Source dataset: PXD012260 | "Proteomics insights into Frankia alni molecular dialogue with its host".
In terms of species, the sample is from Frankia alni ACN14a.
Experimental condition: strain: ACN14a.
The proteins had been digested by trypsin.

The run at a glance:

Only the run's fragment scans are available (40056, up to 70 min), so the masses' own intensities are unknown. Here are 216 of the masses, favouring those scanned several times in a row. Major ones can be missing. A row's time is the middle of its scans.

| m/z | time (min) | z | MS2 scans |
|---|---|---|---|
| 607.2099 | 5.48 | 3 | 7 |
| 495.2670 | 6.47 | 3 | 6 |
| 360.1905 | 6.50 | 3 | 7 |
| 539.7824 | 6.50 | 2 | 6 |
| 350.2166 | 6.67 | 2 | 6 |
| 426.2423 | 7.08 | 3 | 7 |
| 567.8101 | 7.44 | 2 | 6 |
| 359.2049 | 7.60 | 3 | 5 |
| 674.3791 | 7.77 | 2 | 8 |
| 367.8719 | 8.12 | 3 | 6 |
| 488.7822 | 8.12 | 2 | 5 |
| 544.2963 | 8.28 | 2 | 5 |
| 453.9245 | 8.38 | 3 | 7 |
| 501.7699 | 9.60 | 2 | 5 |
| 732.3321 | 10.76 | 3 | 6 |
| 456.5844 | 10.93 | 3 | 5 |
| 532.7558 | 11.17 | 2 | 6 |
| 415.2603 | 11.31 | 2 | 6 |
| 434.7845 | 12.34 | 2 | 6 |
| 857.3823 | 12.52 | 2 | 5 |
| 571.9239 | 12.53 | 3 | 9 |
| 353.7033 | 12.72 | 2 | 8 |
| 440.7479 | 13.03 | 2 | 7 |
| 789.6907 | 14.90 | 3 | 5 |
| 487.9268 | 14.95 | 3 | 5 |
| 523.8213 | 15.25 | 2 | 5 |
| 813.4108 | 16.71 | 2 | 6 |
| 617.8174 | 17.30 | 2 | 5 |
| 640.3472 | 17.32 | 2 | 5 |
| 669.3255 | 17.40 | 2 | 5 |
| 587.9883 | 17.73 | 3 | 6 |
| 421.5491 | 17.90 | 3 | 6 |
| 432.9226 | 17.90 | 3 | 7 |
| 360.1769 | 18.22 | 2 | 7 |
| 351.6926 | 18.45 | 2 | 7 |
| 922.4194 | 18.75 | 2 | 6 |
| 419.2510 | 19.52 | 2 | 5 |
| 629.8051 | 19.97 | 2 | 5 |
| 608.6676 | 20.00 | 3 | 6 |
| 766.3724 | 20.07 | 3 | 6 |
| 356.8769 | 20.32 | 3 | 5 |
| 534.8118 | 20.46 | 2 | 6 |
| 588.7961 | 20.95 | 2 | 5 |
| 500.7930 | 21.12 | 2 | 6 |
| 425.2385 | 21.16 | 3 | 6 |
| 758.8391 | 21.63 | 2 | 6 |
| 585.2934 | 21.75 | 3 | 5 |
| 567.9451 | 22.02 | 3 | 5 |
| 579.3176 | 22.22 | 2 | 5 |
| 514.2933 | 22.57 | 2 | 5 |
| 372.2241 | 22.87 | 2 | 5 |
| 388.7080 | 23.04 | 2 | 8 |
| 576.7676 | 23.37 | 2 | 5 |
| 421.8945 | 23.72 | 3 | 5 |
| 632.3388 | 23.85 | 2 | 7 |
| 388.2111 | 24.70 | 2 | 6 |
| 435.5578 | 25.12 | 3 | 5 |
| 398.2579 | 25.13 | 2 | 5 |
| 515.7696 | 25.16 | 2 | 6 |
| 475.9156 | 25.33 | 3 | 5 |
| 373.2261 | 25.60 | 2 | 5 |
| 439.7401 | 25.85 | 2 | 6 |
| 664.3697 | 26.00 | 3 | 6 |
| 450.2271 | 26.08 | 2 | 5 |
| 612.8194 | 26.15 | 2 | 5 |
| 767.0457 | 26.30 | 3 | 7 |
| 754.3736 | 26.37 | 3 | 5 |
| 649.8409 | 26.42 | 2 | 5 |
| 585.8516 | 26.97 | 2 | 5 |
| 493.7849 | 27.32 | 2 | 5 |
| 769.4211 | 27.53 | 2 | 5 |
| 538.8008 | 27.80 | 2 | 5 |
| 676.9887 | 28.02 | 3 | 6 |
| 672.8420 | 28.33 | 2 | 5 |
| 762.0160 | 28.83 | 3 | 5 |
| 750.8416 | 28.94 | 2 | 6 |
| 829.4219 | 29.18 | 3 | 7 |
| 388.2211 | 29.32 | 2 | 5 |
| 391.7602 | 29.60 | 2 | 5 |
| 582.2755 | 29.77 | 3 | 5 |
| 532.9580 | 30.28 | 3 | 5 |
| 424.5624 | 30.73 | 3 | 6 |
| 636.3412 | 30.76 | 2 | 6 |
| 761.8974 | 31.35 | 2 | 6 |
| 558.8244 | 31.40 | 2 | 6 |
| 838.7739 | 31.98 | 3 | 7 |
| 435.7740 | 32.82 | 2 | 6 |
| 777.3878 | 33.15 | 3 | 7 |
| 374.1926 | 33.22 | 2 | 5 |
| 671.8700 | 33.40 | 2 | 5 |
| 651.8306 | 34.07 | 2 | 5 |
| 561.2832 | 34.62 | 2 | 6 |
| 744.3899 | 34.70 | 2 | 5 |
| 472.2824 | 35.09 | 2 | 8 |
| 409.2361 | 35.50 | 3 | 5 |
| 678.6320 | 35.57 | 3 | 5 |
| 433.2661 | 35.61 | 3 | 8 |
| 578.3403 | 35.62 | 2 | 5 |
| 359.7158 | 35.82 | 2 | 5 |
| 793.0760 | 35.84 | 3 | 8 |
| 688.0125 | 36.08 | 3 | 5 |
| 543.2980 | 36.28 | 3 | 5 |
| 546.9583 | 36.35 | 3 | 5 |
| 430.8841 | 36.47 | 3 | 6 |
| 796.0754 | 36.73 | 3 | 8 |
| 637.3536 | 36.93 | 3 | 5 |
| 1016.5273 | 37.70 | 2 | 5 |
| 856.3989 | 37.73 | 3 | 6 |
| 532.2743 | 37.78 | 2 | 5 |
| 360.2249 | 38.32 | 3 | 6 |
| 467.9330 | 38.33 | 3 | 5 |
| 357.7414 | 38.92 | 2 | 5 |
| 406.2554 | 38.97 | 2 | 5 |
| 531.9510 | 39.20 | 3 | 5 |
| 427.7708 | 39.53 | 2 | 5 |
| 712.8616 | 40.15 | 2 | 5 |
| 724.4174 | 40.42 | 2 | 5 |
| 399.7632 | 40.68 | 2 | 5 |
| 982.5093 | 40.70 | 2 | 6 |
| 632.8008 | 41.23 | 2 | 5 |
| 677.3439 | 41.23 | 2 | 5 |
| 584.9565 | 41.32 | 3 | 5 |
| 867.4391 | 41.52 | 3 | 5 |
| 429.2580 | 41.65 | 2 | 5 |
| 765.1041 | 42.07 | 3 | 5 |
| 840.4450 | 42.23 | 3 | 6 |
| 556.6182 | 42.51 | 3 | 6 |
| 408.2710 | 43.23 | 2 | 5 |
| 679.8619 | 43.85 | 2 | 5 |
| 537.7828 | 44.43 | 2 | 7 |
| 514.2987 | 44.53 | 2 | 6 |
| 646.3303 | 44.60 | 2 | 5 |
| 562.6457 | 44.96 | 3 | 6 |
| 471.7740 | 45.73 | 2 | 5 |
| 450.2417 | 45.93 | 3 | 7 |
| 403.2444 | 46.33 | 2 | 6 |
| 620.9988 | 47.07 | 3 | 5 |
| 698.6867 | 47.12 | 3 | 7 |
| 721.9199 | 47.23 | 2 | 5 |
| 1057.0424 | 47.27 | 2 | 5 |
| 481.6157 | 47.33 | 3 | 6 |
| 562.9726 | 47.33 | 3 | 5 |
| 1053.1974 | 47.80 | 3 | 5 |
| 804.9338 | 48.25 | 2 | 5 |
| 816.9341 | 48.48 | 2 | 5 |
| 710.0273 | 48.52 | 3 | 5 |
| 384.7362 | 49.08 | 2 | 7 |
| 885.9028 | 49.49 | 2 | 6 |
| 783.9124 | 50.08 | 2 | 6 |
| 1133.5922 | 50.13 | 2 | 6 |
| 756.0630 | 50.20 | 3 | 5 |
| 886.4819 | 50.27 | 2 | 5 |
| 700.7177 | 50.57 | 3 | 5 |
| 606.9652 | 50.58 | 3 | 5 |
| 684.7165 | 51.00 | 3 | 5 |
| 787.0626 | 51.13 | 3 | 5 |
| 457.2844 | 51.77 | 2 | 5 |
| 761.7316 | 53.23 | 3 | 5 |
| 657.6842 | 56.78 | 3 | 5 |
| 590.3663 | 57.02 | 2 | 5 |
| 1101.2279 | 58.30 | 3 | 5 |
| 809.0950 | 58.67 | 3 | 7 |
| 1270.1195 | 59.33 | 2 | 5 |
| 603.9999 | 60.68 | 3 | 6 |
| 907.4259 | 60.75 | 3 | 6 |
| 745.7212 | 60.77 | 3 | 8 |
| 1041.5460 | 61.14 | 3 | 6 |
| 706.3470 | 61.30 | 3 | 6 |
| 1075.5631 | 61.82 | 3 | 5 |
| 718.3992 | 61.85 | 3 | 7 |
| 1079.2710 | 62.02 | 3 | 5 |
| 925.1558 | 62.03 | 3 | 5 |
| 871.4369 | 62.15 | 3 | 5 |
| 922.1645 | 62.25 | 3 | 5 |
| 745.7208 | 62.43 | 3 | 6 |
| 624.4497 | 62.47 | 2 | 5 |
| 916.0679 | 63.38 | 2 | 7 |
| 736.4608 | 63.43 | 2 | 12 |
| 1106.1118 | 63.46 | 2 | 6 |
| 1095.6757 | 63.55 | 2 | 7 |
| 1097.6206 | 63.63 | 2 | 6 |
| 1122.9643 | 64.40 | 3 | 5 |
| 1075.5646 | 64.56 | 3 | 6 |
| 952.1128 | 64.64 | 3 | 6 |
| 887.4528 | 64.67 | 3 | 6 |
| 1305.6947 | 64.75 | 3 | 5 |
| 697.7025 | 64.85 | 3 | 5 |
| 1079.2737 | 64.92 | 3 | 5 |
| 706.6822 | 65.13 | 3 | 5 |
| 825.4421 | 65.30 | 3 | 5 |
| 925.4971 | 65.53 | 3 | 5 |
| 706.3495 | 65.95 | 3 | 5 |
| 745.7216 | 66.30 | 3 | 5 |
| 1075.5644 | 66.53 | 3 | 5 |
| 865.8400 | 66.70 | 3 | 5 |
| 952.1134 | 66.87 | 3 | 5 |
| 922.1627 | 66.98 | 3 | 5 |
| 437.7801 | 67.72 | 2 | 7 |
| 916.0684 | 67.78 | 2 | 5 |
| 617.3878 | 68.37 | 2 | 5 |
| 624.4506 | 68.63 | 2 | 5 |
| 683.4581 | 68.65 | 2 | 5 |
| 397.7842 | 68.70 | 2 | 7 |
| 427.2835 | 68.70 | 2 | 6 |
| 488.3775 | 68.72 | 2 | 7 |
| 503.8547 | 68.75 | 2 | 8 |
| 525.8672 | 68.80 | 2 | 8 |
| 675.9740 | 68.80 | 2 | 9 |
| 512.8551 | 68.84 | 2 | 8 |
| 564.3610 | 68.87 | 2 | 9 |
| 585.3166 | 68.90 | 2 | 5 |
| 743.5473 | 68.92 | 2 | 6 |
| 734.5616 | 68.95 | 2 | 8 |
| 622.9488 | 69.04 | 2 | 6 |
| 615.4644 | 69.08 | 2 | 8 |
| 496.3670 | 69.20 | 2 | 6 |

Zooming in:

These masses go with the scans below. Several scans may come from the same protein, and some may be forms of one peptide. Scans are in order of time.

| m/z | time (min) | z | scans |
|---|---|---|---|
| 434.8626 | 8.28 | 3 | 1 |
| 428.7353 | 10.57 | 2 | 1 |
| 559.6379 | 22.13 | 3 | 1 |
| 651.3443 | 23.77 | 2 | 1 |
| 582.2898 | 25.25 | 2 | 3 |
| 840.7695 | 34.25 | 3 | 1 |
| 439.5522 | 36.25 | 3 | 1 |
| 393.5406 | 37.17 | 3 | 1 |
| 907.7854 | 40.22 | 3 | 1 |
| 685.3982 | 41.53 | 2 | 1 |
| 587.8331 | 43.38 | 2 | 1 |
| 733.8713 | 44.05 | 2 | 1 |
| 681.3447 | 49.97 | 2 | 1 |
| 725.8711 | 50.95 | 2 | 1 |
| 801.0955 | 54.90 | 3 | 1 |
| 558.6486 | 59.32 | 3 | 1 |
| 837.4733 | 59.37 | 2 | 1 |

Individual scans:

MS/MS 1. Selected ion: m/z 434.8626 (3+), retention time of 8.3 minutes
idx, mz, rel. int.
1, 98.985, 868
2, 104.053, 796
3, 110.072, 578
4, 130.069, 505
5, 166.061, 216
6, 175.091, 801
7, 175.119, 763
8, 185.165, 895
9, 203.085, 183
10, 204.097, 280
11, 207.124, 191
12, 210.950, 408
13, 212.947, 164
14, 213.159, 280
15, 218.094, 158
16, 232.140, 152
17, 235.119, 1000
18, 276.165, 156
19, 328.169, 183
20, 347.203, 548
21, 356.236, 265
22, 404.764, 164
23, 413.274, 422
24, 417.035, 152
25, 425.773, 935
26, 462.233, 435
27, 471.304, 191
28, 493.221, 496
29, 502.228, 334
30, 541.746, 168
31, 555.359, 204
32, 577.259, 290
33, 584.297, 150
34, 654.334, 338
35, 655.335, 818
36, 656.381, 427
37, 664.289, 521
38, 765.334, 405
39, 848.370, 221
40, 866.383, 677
What each peak is:
* 175.119 = y1 +R
* 276.165 = y2 +T
* 347.203 = y3 +A
* 462.233 = y4 +D
* 577.259 = y5 +D
* 664.289 = y6 +S
* 765.334 = y7 +T
* 866.383 = y8 +T
* 502.228 = y9(2+) +H
* 203.085 = b2 +MA
* 848.370 = y8-18
* 493.221 = y9-18(2+)
* 541.746 = y10-18(2+)
* 175.091 = a2
* 207.124 = PH-28 internal
* 235.119 = PH internal
* 104.053 = Imm-M
* 110.072 = Imm-H
Suggested sequence: MAPHTTSDDATR
Reliability: high, 99%
From: 2-oxoisovalerate dehydrogenase subunit alpha (FRAAL4280, Q0RHV1)

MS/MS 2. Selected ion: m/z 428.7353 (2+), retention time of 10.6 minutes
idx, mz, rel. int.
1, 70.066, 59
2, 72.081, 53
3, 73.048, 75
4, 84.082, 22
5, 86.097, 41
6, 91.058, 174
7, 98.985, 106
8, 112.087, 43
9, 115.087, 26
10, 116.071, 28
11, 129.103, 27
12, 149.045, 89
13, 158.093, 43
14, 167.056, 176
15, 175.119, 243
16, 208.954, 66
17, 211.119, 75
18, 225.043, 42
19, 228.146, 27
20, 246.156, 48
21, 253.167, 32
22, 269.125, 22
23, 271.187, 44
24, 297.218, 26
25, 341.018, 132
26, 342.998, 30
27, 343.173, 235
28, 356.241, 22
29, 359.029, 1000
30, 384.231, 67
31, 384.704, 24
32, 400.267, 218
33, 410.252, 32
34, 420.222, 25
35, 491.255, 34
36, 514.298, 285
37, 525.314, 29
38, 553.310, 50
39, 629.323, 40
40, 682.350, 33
What each peak is:
* 175.119 = y1 +R
* 514.298 = y4 +PIE
* 629.323 = y5 +D
* 228.146 = b2 +AR
* 343.173 = b3 +D
* 553.310 = b5 +PI
* 682.350 = b6 +E
* 158.093 = y1-17
* 384.704 = y6-17(2+)
* 211.119 = b2-17
* 525.314 = a5
* 420.222 = precursor-17(2+)
* 70.066 = Imm-P
* 86.097 = Imm-L/I
* 112.087 = Imm-R-17
Suggested sequence: ARDPIER
Reliability: high, 98%
From: 2-oxoisovalerate dehydrogenase subunit alpha (FRAAL4280, Q0RHV1)

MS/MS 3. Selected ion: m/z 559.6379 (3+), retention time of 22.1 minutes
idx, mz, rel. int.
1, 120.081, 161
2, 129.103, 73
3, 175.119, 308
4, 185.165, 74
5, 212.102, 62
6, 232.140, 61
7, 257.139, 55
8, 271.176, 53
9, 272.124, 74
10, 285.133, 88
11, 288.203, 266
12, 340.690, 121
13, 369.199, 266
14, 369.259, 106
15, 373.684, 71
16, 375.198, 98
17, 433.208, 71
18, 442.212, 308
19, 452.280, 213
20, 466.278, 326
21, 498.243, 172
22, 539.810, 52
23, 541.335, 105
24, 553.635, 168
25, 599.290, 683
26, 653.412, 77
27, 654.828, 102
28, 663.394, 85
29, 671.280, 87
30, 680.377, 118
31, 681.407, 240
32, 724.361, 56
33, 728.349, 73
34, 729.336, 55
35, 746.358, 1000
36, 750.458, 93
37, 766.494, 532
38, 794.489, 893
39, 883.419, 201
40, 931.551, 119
What each peak is:
* 175.119 = y1 +R
* 232.140 = y2 +G
* 369.199 = y3 +H
* 498.243 = y4 +E
* 599.290 = y5 +T
* 746.358 = y6 +F
* 373.684 = y6(2+)
* 883.419 = y7 +H
* 442.212 = y7(2+)
* 654.828 = y12(2+)
* 369.259 = b3 +VLR
* 681.407 = b7
* 794.489 = b8 +L
* 931.551 = b9 +H
* 466.278 = b9(2+)
* 539.810 = b10(2+) +F
* 728.349 = y6-18
* 729.336 = y6-17
* 433.208 = y7-18(2+)
* 724.361 = y13-17(2+)
* 663.394 = b7-18
* 185.165 = a2
* 653.412 = a7
* 766.494 = a8
* 553.635 = precursor-18(3+)
* 212.102 = PGG internal
* 257.139 = HF-28 internal
* 285.133 = HF internal
* 120.081 = Imm-F
Suggested sequence: VLRPGGTLHFTEHGR
Reliability: high, 99%
From: Methyltransferase type 11 domain-containing protein (FRAAL0865, Q0RSD1)

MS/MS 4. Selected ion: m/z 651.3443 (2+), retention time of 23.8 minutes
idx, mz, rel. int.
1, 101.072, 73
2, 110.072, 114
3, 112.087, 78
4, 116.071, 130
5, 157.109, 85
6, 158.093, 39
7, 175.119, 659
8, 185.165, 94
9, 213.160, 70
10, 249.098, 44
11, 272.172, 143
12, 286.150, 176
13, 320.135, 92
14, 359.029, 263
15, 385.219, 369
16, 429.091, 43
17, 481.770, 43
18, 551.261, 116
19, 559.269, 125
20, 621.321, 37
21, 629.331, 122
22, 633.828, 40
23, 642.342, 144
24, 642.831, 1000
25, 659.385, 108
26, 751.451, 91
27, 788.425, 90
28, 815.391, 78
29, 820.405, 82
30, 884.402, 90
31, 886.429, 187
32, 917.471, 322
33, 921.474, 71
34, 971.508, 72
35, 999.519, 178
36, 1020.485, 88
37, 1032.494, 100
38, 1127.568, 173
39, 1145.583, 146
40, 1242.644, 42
What each peak is:
* 175.119 = y1 +R
* 659.385 = y6
* 788.425 = y7 +E
* 917.471 = y8 +E
* 1032.494 = y9 +D
* 1145.583 = y10 +L
* 385.219 = b3 +RLD
* 815.391 = b7
* 886.429 = b8 +A
* 999.519 = b9 +L
* 1127.568 = b10 +Q
* 157.109 = y1-18
* 158.093 = y1-17
* 286.150 = y2-17
* 642.342 = precursor-18(2+)
* 642.831 = precursor-17(2+)
* 101.072 = Imm-Q
* 112.087 = Imm-R-17
Suggested sequence: RLDEEATALQR
Reliability: high, 99%
From: 2-oxoisovalerate dehydrogenase subunit alpha (FRAAL4280, Q0RHV1)

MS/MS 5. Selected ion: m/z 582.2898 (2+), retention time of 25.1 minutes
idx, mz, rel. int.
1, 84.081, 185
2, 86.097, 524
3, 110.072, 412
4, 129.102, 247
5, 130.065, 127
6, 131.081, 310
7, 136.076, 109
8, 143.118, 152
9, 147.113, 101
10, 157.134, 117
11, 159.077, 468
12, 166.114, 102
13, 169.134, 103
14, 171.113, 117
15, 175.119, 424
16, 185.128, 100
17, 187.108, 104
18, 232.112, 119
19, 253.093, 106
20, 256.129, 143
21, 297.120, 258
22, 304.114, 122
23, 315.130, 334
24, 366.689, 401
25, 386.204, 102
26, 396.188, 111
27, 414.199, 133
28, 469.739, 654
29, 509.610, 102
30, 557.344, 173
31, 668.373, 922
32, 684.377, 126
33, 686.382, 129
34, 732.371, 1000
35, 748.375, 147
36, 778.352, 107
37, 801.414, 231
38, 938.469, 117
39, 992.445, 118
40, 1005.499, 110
What each peak is:
* 175.119 = y1 +R
* 732.371 = y6
* 366.689 = y6(2+)
* 1005.499 = y9 +SSV
* 159.077 = b2 +SA
* 668.373 = y6-64
* 315.130 = b4-18
* 414.199 = b5-18
* 131.081 = a2
Suggested sequence: SASSVPM[Oxidation]DVVR
Reliability: fairly high, 90%
From: Histidine kinase/HSP90-like ATPase domain-containing protein (FRAAL6416, Q0RBZ1)

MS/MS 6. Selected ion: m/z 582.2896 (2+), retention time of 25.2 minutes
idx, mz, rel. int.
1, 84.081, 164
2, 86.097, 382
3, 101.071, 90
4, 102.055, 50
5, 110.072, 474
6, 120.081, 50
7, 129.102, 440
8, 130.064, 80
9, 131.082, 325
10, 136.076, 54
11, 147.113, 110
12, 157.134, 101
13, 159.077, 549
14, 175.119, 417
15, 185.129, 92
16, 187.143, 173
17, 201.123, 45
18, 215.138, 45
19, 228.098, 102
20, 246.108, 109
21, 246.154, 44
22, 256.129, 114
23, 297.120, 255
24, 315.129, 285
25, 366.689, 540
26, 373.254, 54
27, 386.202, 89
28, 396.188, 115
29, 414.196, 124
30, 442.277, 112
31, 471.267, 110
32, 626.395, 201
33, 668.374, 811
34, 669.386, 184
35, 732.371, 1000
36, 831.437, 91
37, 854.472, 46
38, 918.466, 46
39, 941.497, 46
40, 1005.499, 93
The same precursor as scan 5 and at about the same time. Recurring here: that scan's b2, y1, y6, y6(2+) and y9.
What each peak is:
* 175.119 = y1 +R
* 373.254 = y3 +VV
* 732.371 = y6 +PM[Oxidation]D
* 366.689 = y6(2+)
* 831.437 = y7 +V
* 918.466 = y8 +S
* 1005.499 = y9 +S
* 159.077 = b2 +SA
* 246.108 = b3 +S
* 668.374 = y6-64
* 854.472 = y8-64
* 941.497 = y9-64
* 228.098 = b3-18
* 315.129 = b4-18
* 414.196 = b5-18
* 131.082 = a2
Suggested sequence: SASSVPM[Oxidation]DVVR
Reliability: high, 99%
From: Histidine kinase/HSP90-like ATPase domain-containing protein (FRAAL6416, Q0RBZ1)

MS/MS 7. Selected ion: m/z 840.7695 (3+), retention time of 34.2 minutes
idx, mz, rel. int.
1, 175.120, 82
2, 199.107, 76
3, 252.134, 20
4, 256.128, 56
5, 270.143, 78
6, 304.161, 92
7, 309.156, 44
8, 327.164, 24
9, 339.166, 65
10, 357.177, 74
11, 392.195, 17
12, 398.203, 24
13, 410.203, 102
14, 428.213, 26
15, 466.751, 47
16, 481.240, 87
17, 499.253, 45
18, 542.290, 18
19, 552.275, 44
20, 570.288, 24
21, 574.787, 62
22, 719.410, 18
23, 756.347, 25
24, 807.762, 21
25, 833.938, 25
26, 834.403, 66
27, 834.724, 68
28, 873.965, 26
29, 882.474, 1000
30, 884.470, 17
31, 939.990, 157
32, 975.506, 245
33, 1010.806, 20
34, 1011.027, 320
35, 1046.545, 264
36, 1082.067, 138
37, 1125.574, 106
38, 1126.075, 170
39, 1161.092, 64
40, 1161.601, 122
What each peak is:
* 175.120 = y1 +R
* 304.161 = y2 +E
* 833.938 = y16(2+)
* 882.474 = y17(2+) +P
* 939.990 = y18(2+) +D
* 975.506 = y19(2+) +A
* 1011.027 = y20(2+) +A
* 1046.545 = y21(2+) +A
* 1082.067 = y22(2+) +A
* 1125.574 = y23(2+) +S
* 1161.092 = y24(2+) +A
* 199.107 = b2 +TP
* 270.143 = b3 +A
* 357.177 = b4 +S
* 428.213 = b5 +A
* 499.253 = b6 +A
* 570.288 = b7 +A
* 756.347 = b9 +AD
* 873.965 = y17-17(2+)
* 252.134 = b3-18
* 339.166 = b4-18
* 410.203 = b5-18
* 481.240 = b6-18
* 552.275 = b7-18
* 542.290 = a7
* 256.128 = PAS internal
* 327.164 = PASA internal
* 398.203 = PASAA internal
* 1126.075 = y23(2+) 13C
* 1161.601 = y24(2+) 13C
Suggested sequence: TPASAAAADPAASAQVATRPLPAEER picked at isotope +1
Reliability: fairly high, 90%
From: Histidine kinase/HSP90-like ATPase domain-containing protein (FRAAL6416, Q0RBZ1)

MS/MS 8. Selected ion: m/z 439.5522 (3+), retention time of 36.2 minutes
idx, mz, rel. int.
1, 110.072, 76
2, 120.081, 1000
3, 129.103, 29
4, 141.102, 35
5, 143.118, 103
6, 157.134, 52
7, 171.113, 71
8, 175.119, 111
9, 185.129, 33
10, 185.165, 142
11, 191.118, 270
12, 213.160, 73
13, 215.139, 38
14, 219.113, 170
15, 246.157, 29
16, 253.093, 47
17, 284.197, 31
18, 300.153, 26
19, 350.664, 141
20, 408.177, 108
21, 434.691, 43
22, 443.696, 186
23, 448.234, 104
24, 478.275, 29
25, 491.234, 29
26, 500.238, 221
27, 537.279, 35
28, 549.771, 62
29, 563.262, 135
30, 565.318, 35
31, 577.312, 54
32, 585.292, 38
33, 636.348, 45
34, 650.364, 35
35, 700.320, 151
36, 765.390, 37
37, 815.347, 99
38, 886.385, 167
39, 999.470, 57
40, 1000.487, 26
What each peak is:
* 175.119 = y1 +R
* 448.234 = y3 +LC[Carbamidomethyl]
* 563.262 = y4 +D
* 700.320 = y5 +H
* 350.664 = y5(2+)
* 815.347 = y6 +D
* 408.177 = y6(2+)
* 886.385 = y7 +A
* 443.696 = y7(2+)
* 999.470 = y8 +L
* 500.238 = y8(2+)
* 549.771 = y9(2+) +V
* 585.292 = y10(2+) +A
* 219.113 = b2 +FA
* 434.691 = y7-18(2+)
* 491.234 = y8-18(2+)
* 191.118 = a2
* 143.118 = AV-28 internal
* 157.134 = LA-28 internal
* 171.113 = AV internal
* 185.129 = LA internal
* 185.165 = VL-28 internal
* 213.160 = VL internal
* 253.093 = DH internal
* 284.197 = AVL internal
* 110.072 = Imm-H
* 120.081 = Imm-F
Suggested sequence: FAVLADHDLC[Carbamidomethyl]R
Reliability: high, 99%
From: 2-oxoisovalerate dehydrogenase subunit alpha (FRAAL4280, Q0RHV1)

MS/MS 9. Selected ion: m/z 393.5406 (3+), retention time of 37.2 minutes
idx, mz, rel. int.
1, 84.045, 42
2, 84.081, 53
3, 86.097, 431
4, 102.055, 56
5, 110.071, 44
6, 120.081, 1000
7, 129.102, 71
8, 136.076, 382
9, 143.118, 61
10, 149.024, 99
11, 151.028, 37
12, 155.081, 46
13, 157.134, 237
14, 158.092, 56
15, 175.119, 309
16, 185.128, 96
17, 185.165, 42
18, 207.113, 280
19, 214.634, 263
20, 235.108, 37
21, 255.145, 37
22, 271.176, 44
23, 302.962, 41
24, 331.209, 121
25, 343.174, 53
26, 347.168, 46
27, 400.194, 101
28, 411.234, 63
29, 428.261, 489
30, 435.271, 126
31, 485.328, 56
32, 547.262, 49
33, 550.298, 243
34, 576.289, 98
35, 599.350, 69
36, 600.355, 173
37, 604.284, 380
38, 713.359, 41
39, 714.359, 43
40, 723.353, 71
What each peak is:
* 175.119 = y1 +R
* 331.209 = y3 +GV
* 428.261 = y4 +P
* 214.634 = y4(2+)
* 343.174 = b3 +RAD
* 400.194 = b4 +G
* 547.262 = b5 +F
* 604.284 = b6 +G
* 158.092 = y1-17
* 411.234 = y4-17
* 576.289 = a6
* 155.081 = PG internal
* 120.081 = Imm-F
Suggested sequence: RADGFGFPGVR
Reliability: high, 99%
From: 2-oxoisovalerate dehydrogenase subunit alpha (FRAAL4280, Q0RHV1)

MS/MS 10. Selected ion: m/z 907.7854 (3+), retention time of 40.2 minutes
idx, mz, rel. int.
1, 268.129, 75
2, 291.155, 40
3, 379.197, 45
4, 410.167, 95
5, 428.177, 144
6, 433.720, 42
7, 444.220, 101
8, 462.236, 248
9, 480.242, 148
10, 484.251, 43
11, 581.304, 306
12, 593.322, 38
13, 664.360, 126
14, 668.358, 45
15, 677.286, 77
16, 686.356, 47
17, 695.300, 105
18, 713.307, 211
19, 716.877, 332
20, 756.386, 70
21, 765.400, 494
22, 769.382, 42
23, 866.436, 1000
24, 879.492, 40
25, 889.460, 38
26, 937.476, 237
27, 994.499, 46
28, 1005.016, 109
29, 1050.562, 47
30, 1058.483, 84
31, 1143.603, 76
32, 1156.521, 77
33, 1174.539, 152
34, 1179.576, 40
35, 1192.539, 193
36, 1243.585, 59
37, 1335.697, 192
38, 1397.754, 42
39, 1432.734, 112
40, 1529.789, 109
What each peak is:
* 484.251 = y4
* 581.304 = y5 +P
* 291.155 = y5(2+)
* 769.382 = y7 +ST
* 866.436 = y8 +P
* 433.720 = y8(2+)
* 937.476 = y9 +A
* 1050.562 = y10 +L
* 1335.697 = y13 +PST
* 668.358 = y13(2+)
* 1432.734 = y14 +P
* 716.877 = y14(2+)
* 1529.789 = y15 +P
* 765.400 = y15(2+)
* 1005.016 = y20(2+)
* 428.177 = b5
* 713.307 = b8 +PST
* 1192.539 = b13
* 756.386 = y15-18(2+)
* 410.167 = b5-18
* 695.300 = b8-18
* 1174.539 = b13-18
* 379.197 = PPPS internal
* 480.242 = PSTPP internal
Suggested sequence: DGPASPSTPPPSTPPPSTLAPSTPPPDR
Reliability: fairly high, 90%
From: Histidine kinase/HSP90-like ATPase domain-containing protein (FRAAL6416, Q0RBZ1)

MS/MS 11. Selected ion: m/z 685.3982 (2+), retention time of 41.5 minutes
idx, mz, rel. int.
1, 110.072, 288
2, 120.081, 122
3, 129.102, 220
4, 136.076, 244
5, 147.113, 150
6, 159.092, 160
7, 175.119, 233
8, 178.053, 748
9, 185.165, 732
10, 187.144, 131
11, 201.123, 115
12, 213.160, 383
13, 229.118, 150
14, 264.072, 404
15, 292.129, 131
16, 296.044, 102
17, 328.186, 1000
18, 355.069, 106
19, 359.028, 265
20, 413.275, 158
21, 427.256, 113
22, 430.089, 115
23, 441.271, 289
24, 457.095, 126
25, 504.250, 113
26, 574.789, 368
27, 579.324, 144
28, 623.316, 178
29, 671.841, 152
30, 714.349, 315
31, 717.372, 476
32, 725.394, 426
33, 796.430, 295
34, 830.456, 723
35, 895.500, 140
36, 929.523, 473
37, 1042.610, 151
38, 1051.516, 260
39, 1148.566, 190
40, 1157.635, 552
What each peak is:
* 147.113 = y1 +K
* 504.250 = y4 +PME
* 717.372 = y6 +GR
* 830.456 = y7 +L
* 929.523 = y8 +V
* 1042.610 = y9 +L
* 1157.635 = y10 +D
* 579.324 = y10(2+)
* 213.160 = b2 +IV
* 328.186 = b3 +D
* 441.271 = b4 +L
* 129.102 = y1-18
* 185.165 = a2
* 413.275 = a4
* 201.123 = DL-28 internal
* 229.118 = DL internal
* 427.256 = VDLV internal
Suggested sequence: IVDLVLGRPMEK
Reliability: high, 99%
From: Methyltransferase type 11 domain-containing protein (FRAAL0865, Q0RSD1)

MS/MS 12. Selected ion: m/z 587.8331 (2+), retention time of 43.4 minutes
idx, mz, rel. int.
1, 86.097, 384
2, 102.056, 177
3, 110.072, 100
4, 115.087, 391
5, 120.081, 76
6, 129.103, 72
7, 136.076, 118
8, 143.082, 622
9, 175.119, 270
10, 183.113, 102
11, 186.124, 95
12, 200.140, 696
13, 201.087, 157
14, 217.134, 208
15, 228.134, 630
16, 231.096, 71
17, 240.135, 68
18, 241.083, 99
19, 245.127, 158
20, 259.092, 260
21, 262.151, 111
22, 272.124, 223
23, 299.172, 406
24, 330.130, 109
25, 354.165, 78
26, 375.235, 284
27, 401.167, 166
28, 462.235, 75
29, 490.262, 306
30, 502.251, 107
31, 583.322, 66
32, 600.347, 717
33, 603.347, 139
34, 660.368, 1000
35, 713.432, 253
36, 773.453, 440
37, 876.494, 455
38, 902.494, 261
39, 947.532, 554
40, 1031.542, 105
What each peak is:
* 175.119 = y1 +R
* 375.235 = y3 +VT
* 600.347 = y6 +PAG
* 713.432 = y7 +L
* 876.494 = y8 +Y
* 947.532 = y9 +A
* 228.134 = b2 +NL
* 299.172 = b3 +A
* 462.235 = b4 +Y
* 583.322 = y6-17
* 200.140 = a2
* 86.097 = Imm-L/I
* 136.076 = Imm-Y
Suggested sequence: NLAYLPAGVTR
Reliability: high, 99%
From: Methyltransferase type 11 domain-containing protein (FRAAL0865, Q0RSD1)
Likely co-fragmented peptide: AAEELGIDLSR (2+), giving b2 143.082, y2 262.151, b3 272.124, b4 401.167, y4 490.262, y5 603.347, y6 660.368, y7 773.453, y8 902.494, y9 1031.542

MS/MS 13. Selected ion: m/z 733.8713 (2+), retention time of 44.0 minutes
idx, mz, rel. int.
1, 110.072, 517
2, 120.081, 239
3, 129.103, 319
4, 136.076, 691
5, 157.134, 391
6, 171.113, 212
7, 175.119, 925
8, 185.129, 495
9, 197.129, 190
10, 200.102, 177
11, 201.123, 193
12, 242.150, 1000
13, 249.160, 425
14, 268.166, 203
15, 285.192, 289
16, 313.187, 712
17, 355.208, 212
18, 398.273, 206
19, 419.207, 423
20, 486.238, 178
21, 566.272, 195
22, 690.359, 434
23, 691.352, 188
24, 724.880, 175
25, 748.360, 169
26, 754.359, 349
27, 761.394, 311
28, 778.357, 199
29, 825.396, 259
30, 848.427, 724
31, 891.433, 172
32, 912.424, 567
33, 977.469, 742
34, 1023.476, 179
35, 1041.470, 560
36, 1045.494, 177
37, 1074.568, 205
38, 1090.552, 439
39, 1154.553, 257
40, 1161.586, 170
What each peak is:
* 175.119 = y1 +R
* 419.207 = y3 +PM[Oxidation]
* 566.272 = y4 +F
* 754.359 = y6 +ST
* 825.396 = y7 +A
* 912.424 = y8 +S
* 1041.470 = y9 +E
* 1154.553 = y10 +L
* 242.150 = b3 +AGL
* 313.187 = b4 +A
* 355.208 = y3-64
* 690.359 = y6-64
* 761.394 = y7-64
* 848.427 = y8-64
* 977.469 = y9-64
* 1090.552 = y10-64
* 1161.586 = y11-64
* 285.192 = a4
* 120.081 = Imm-F
Suggested sequence: AGLALESASTFPM[Oxidation]R
Reliability: high, 99%
From: Methyltransferase type 11 domain-containing protein (FRAAL0865, Q0RSD1)

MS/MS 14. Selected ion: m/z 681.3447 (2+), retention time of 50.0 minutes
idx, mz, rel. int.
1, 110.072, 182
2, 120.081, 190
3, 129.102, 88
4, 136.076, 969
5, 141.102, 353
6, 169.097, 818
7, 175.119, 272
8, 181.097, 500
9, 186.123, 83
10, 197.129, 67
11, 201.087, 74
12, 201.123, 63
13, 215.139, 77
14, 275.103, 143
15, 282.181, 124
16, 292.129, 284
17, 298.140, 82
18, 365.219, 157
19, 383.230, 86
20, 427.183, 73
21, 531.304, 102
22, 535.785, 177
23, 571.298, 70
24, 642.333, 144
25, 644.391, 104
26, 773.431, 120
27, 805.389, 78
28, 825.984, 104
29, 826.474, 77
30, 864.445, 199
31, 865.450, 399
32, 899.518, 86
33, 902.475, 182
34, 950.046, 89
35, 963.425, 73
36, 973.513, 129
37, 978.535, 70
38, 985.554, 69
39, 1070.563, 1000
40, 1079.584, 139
What each peak is:
* 175.119 = y1 +R
* 531.304 = y4 +AVW
* 644.391 = y5 +L
* 773.431 = y6 +E
* 902.475 = y7 +E
* 973.513 = y8 +A
* 1070.563 = y9 +P
* 535.785 = y9(2+)
* 292.129 = b2 +YQ
* 275.103 = b2-17
* 141.102 = PA-28 internal
* 169.097 = PA internal
* 201.087 = AE internal
* 298.140 = PAE internal
* 427.183 = PAEE internal
* 136.076 = Imm-Y
Suggested sequence: YQPAEELAVWR
Reliability: high, 99%
From: 2-oxoisovalerate dehydrogenase subunit alpha (FRAAL4280, Q0RHV1)

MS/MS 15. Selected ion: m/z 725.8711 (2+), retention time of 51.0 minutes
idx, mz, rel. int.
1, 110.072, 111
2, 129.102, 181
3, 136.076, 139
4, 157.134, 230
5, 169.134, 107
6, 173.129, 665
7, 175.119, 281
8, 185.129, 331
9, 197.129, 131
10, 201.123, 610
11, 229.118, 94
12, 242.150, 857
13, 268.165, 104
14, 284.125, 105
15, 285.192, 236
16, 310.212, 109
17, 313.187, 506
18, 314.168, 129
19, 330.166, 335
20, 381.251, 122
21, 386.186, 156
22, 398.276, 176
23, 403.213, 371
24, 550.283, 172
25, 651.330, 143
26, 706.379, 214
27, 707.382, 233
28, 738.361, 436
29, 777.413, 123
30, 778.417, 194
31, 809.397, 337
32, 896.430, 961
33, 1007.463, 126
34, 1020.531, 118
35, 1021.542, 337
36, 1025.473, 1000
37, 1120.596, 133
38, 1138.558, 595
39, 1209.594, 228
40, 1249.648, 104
Against scan 13, the neutral mass is about 16.00 Da lighter. Recurring here: that scan's b3, b4 and y1. Moved by the same mass: that scan's y3 to 403.213, y4 to 550.283, y6 to 738.361, y7 to 809.397, y8 to 896.430.
What each peak is:
* 175.119 = y1 +R
* 403.213 = y3 +PM
* 550.283 = y4 +F
* 651.330 = y5 +T
* 738.361 = y6 +S
* 809.397 = y7 +A
* 896.430 = y8 +S
* 1025.473 = y9 +E
* 1138.558 = y10 +L
* 1209.594 = y11 +A
* 242.150 = b3 +AGL
* 313.187 = b4 +A
* 386.186 = y3-17
* 1007.463 = y9-18
* 285.192 = a4
* 157.134 = LA-28 internal
* 185.129 = LA internal
Suggested sequence: AGLALESASTFPMR
Reliability: high, 99%
From: Methyltransferase type 11 domain-containing protein (FRAAL0865, Q0RSD1)
Likely co-fragmented peptide: TVEVGSVAPDFSLK (2+), giving b2 201.123, b3 330.166, y6 706.379, y7 777.413, y10 1020.531

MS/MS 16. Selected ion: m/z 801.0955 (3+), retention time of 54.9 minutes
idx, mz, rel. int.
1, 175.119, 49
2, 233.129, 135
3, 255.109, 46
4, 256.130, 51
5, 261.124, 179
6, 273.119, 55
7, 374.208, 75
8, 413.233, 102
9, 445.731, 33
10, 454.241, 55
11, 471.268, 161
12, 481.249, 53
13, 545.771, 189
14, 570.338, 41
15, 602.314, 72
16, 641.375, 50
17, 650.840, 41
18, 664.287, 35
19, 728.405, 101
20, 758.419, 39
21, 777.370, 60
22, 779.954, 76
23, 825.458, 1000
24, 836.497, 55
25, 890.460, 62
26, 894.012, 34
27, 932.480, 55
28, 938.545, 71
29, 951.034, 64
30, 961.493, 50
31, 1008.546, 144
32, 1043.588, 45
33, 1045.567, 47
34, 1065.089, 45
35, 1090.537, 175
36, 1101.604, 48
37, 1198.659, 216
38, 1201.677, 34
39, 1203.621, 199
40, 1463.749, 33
What each peak is:
* 175.119 = y1 +R
* 471.268 = y4 +PQA
* 570.338 = y5 +V
* 641.375 = y6 +A
* 728.405 = y7 +S
* 825.458 = y8 +P
* 413.233 = y8(2+)
* 938.545 = y9 +L
* 1101.604 = y10 +Y
* 1198.659 = y11 +P
* 664.287 = b6
* 777.370 = b7 +I
* 890.460 = b8 +L
* 445.731 = b8(2+)
* 961.493 = b9 +A
* 481.249 = b9(2+)
* 1090.537 = b10 +E
* 545.771 = b10(2+)
* 1203.621 = b11 +L
* 602.314 = b11(2+)
* 650.840 = b12(2+) +P
* 454.241 = y4-17
* 233.129 = PY-28 internal
* 256.130 = PSA internal
* 261.124 = PY internal
* 374.208 = LPY internal
Suggested sequence: C[Carbamidomethyl]PPATHILAELPYLPSAVPQAR
Reliability: high, 99%
From: Histidine kinase/HSP90-like ATPase domain-containing protein (FRAAL6416, Q0RBZ1)

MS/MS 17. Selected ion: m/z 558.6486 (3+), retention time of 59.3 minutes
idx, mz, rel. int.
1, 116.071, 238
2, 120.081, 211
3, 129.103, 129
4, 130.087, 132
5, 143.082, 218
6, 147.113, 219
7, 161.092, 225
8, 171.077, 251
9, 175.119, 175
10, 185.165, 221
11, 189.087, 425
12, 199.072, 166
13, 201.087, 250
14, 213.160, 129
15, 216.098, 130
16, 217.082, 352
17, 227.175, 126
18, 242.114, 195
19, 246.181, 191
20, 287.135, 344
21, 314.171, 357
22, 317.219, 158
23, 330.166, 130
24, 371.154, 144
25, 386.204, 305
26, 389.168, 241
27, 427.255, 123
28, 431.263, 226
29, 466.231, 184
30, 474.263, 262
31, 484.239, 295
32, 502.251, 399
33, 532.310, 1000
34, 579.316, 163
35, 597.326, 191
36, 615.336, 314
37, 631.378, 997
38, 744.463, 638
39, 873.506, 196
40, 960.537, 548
What each peak is:
* 147.113 = y1 +K
* 246.181 = y2 +V
* 317.219 = y3 +A
* 431.263 = y4 +N
* 532.310 = y5 +T
* 631.378 = y6 +V
* 744.463 = y7 +L
* 873.506 = y8 +E
* 960.537 = y9 +S
* 189.087 = b2 +ST
* 389.168 = b4 +AE
* 502.251 = b5 +L
* 615.336 = b6 +L
* 129.103 = y1-18
* 130.087 = y1-17
* 171.077 = b2-18
* 242.114 = b3-18
* 371.154 = b4-18
* 484.239 = b5-18
* 597.326 = b6-18
* 161.092 = a2
* 185.165 = LV-28 internal
* 199.072 = SE-18 internal
* 201.087 = AE internal
* 213.160 = LV internal
* 216.098 = TN internal
* 217.082 = SE internal
* 227.175 = LL internal
* 287.135 = TNA internal
* 314.171 = AEL internal
* 330.166 = SEL internal
* 386.204 = VTNA internal
* 427.255 = AELL internal
Suggested sequence: STAELLVSELVTNAVK
Reliability: high, 99%
From: Histidine kinase/HSP90-like ATPase domain-containing protein (FRAAL6416, Q0RBZ1)

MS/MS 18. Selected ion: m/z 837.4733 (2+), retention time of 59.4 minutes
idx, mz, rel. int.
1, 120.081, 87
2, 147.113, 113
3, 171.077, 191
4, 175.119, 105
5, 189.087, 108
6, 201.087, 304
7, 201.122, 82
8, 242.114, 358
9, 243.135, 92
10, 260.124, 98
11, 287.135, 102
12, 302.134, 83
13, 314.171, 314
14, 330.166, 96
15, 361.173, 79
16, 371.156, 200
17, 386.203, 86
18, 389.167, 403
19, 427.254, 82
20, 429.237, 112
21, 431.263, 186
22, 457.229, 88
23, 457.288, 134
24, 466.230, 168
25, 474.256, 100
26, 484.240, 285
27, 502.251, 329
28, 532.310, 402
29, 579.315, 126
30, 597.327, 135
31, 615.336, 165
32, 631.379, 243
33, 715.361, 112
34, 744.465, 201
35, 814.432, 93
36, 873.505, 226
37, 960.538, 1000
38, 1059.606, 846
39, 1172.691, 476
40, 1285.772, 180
The same neutral mass as scan 17, at another charge and at about the same time. Recurring here: that scan's b6, y1, y4, y5, y6, y7, y8 and y9.
What each peak is:
* 147.113 = y1 +K
* 431.263 = y4 +NAV
* 532.310 = y5 +T
* 631.379 = y6 +V
* 744.465 = y7 +L
* 873.505 = y8 +E
* 960.538 = y9 +S
* 1059.606 = y10 +V
* 1172.691 = y11 +L
* 1285.772 = y12 +L
* 189.087 = b2 +ST
* 260.124 = b3 +A
* 389.167 = b4 +E
* 502.251 = b5 +L
* 615.336 = b6 +L
* 171.077 = b2-18
* 242.114 = b3-18
* 371.156 = b4-18
* 484.240 = b5-18
* 597.327 = b6-18
* 361.173 = a4
* 474.256 = a5
* 201.087 = AE internal
* 201.122 = VT internal
* 243.135 = EL internal
* 287.135 = TNA internal
* 302.134 = TAE internal
* 314.171 = AEL internal
* 330.166 = SEL internal
* 386.203 = VTNA internal
* 427.254 = AELL internal
* 429.237 = LVSE internal
Suggested sequence: STAELLVSELVTNAVK
Reliability: high, 99%
From: Histidine kinase/HSP90-like ATPase domain-containing protein (FRAAL6416, Q0RBZ1)

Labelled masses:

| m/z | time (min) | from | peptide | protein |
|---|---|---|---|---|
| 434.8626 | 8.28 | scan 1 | MAPHTTSDDATR | 2-oxoisovalerate dehydrogenase subunit alpha (Q0RHV1) |
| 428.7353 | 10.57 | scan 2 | ARDPIER | 2-oxoisovalerate dehydrogenase subunit alpha (Q0RHV1) |
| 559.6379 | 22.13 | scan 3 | VLRPGGTLHFTEHGR | Methyltransferase type 11 domain-containing protein (Q0RSD1) |
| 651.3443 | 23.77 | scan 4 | RLDEEATALQR | 2-oxoisovalerate dehydrogenase subunit alpha (Q0RHV1) |
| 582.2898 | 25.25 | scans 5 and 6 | SASSVPM[Oxidation]DVVR | Histidine kinase/HSP90-like ATPase domain-containing protein (Q0RBZ1) |
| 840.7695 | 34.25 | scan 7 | TPASAAAADPAASAQVATRPLPAEER picked at isotope +1 | Histidine kinase/HSP90-like ATPase domain-containing protein (Q0RBZ1) |
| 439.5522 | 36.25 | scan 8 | FAVLADHDLC[Carbamidomethyl]R | 2-oxoisovalerate dehydrogenase subunit alpha (Q0RHV1) |
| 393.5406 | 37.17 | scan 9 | RADGFGFPGVR | 2-oxoisovalerate dehydrogenase subunit alpha (Q0RHV1) |
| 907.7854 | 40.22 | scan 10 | DGPASPSTPPPSTPPPSTLAPSTPPPDR | Histidine kinase/HSP90-like ATPase domain-containing protein (Q0RBZ1) |
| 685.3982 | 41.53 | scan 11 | IVDLVLGRPMEK | Methyltransferase type 11 domain-containing protein (Q0RSD1) |
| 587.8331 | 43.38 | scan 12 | NLAYLPAGVTR | Methyltransferase type 11 domain-containing protein (Q0RSD1) |
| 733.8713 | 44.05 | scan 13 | AGLALESASTFPM[Oxidation]R | Methyltransferase type 11 domain-containing protein (Q0RSD1) |
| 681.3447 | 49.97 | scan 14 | YQPAEELAVWR | 2-oxoisovalerate dehydrogenase subunit alpha (Q0RHV1) |
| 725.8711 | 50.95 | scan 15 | AGLALESASTFPMR | Methyltransferase type 11 domain-containing protein (Q0RSD1) |
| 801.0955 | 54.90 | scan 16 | C[Carbamidomethyl]PPATHILAELPYLPSAVPQAR | Histidine kinase/HSP90-like ATPase domain-containing protein (Q0RBZ1) |
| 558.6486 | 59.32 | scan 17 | STAELLVSELVTNAVK | Histidine kinase/HSP90-like ATPase domain-containing protein (Q0RBZ1) |
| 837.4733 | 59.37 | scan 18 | STAELLVSELVTNAVK | Histidine kinase/HSP90-like ATPase domain-containing protein (Q0RBZ1) |

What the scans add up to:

- Scans 1, 2, 4, 8, 9 and 14: 6 peptides of 2-oxoisovalerate dehydrogenase subunit alpha (FRAAL4280, Q0RHV1). These scans cover residues 28-38, 49-59, 220-230 and 266-295 of its 365 residues.
- Scans 3, 11, 12, 13 and 15: 4 peptides of Methyltransferase type 11 domain-containing protein (FRAAL0865, Q0RSD1). These scans cover residues 13-24, 47-57, 124-138 and 175-188 of its 205 residues.
- Scans 5, 6, 7, 10, 16, 17 and 18: 5 peptides of Histidine kinase/HSP90-like ATPase domain-containing protein (FRAAL6416, Q0RBZ1). These scans cover residues 2-12, 18-39, 57-72, 166-191 and 193-220 of its 291 residues.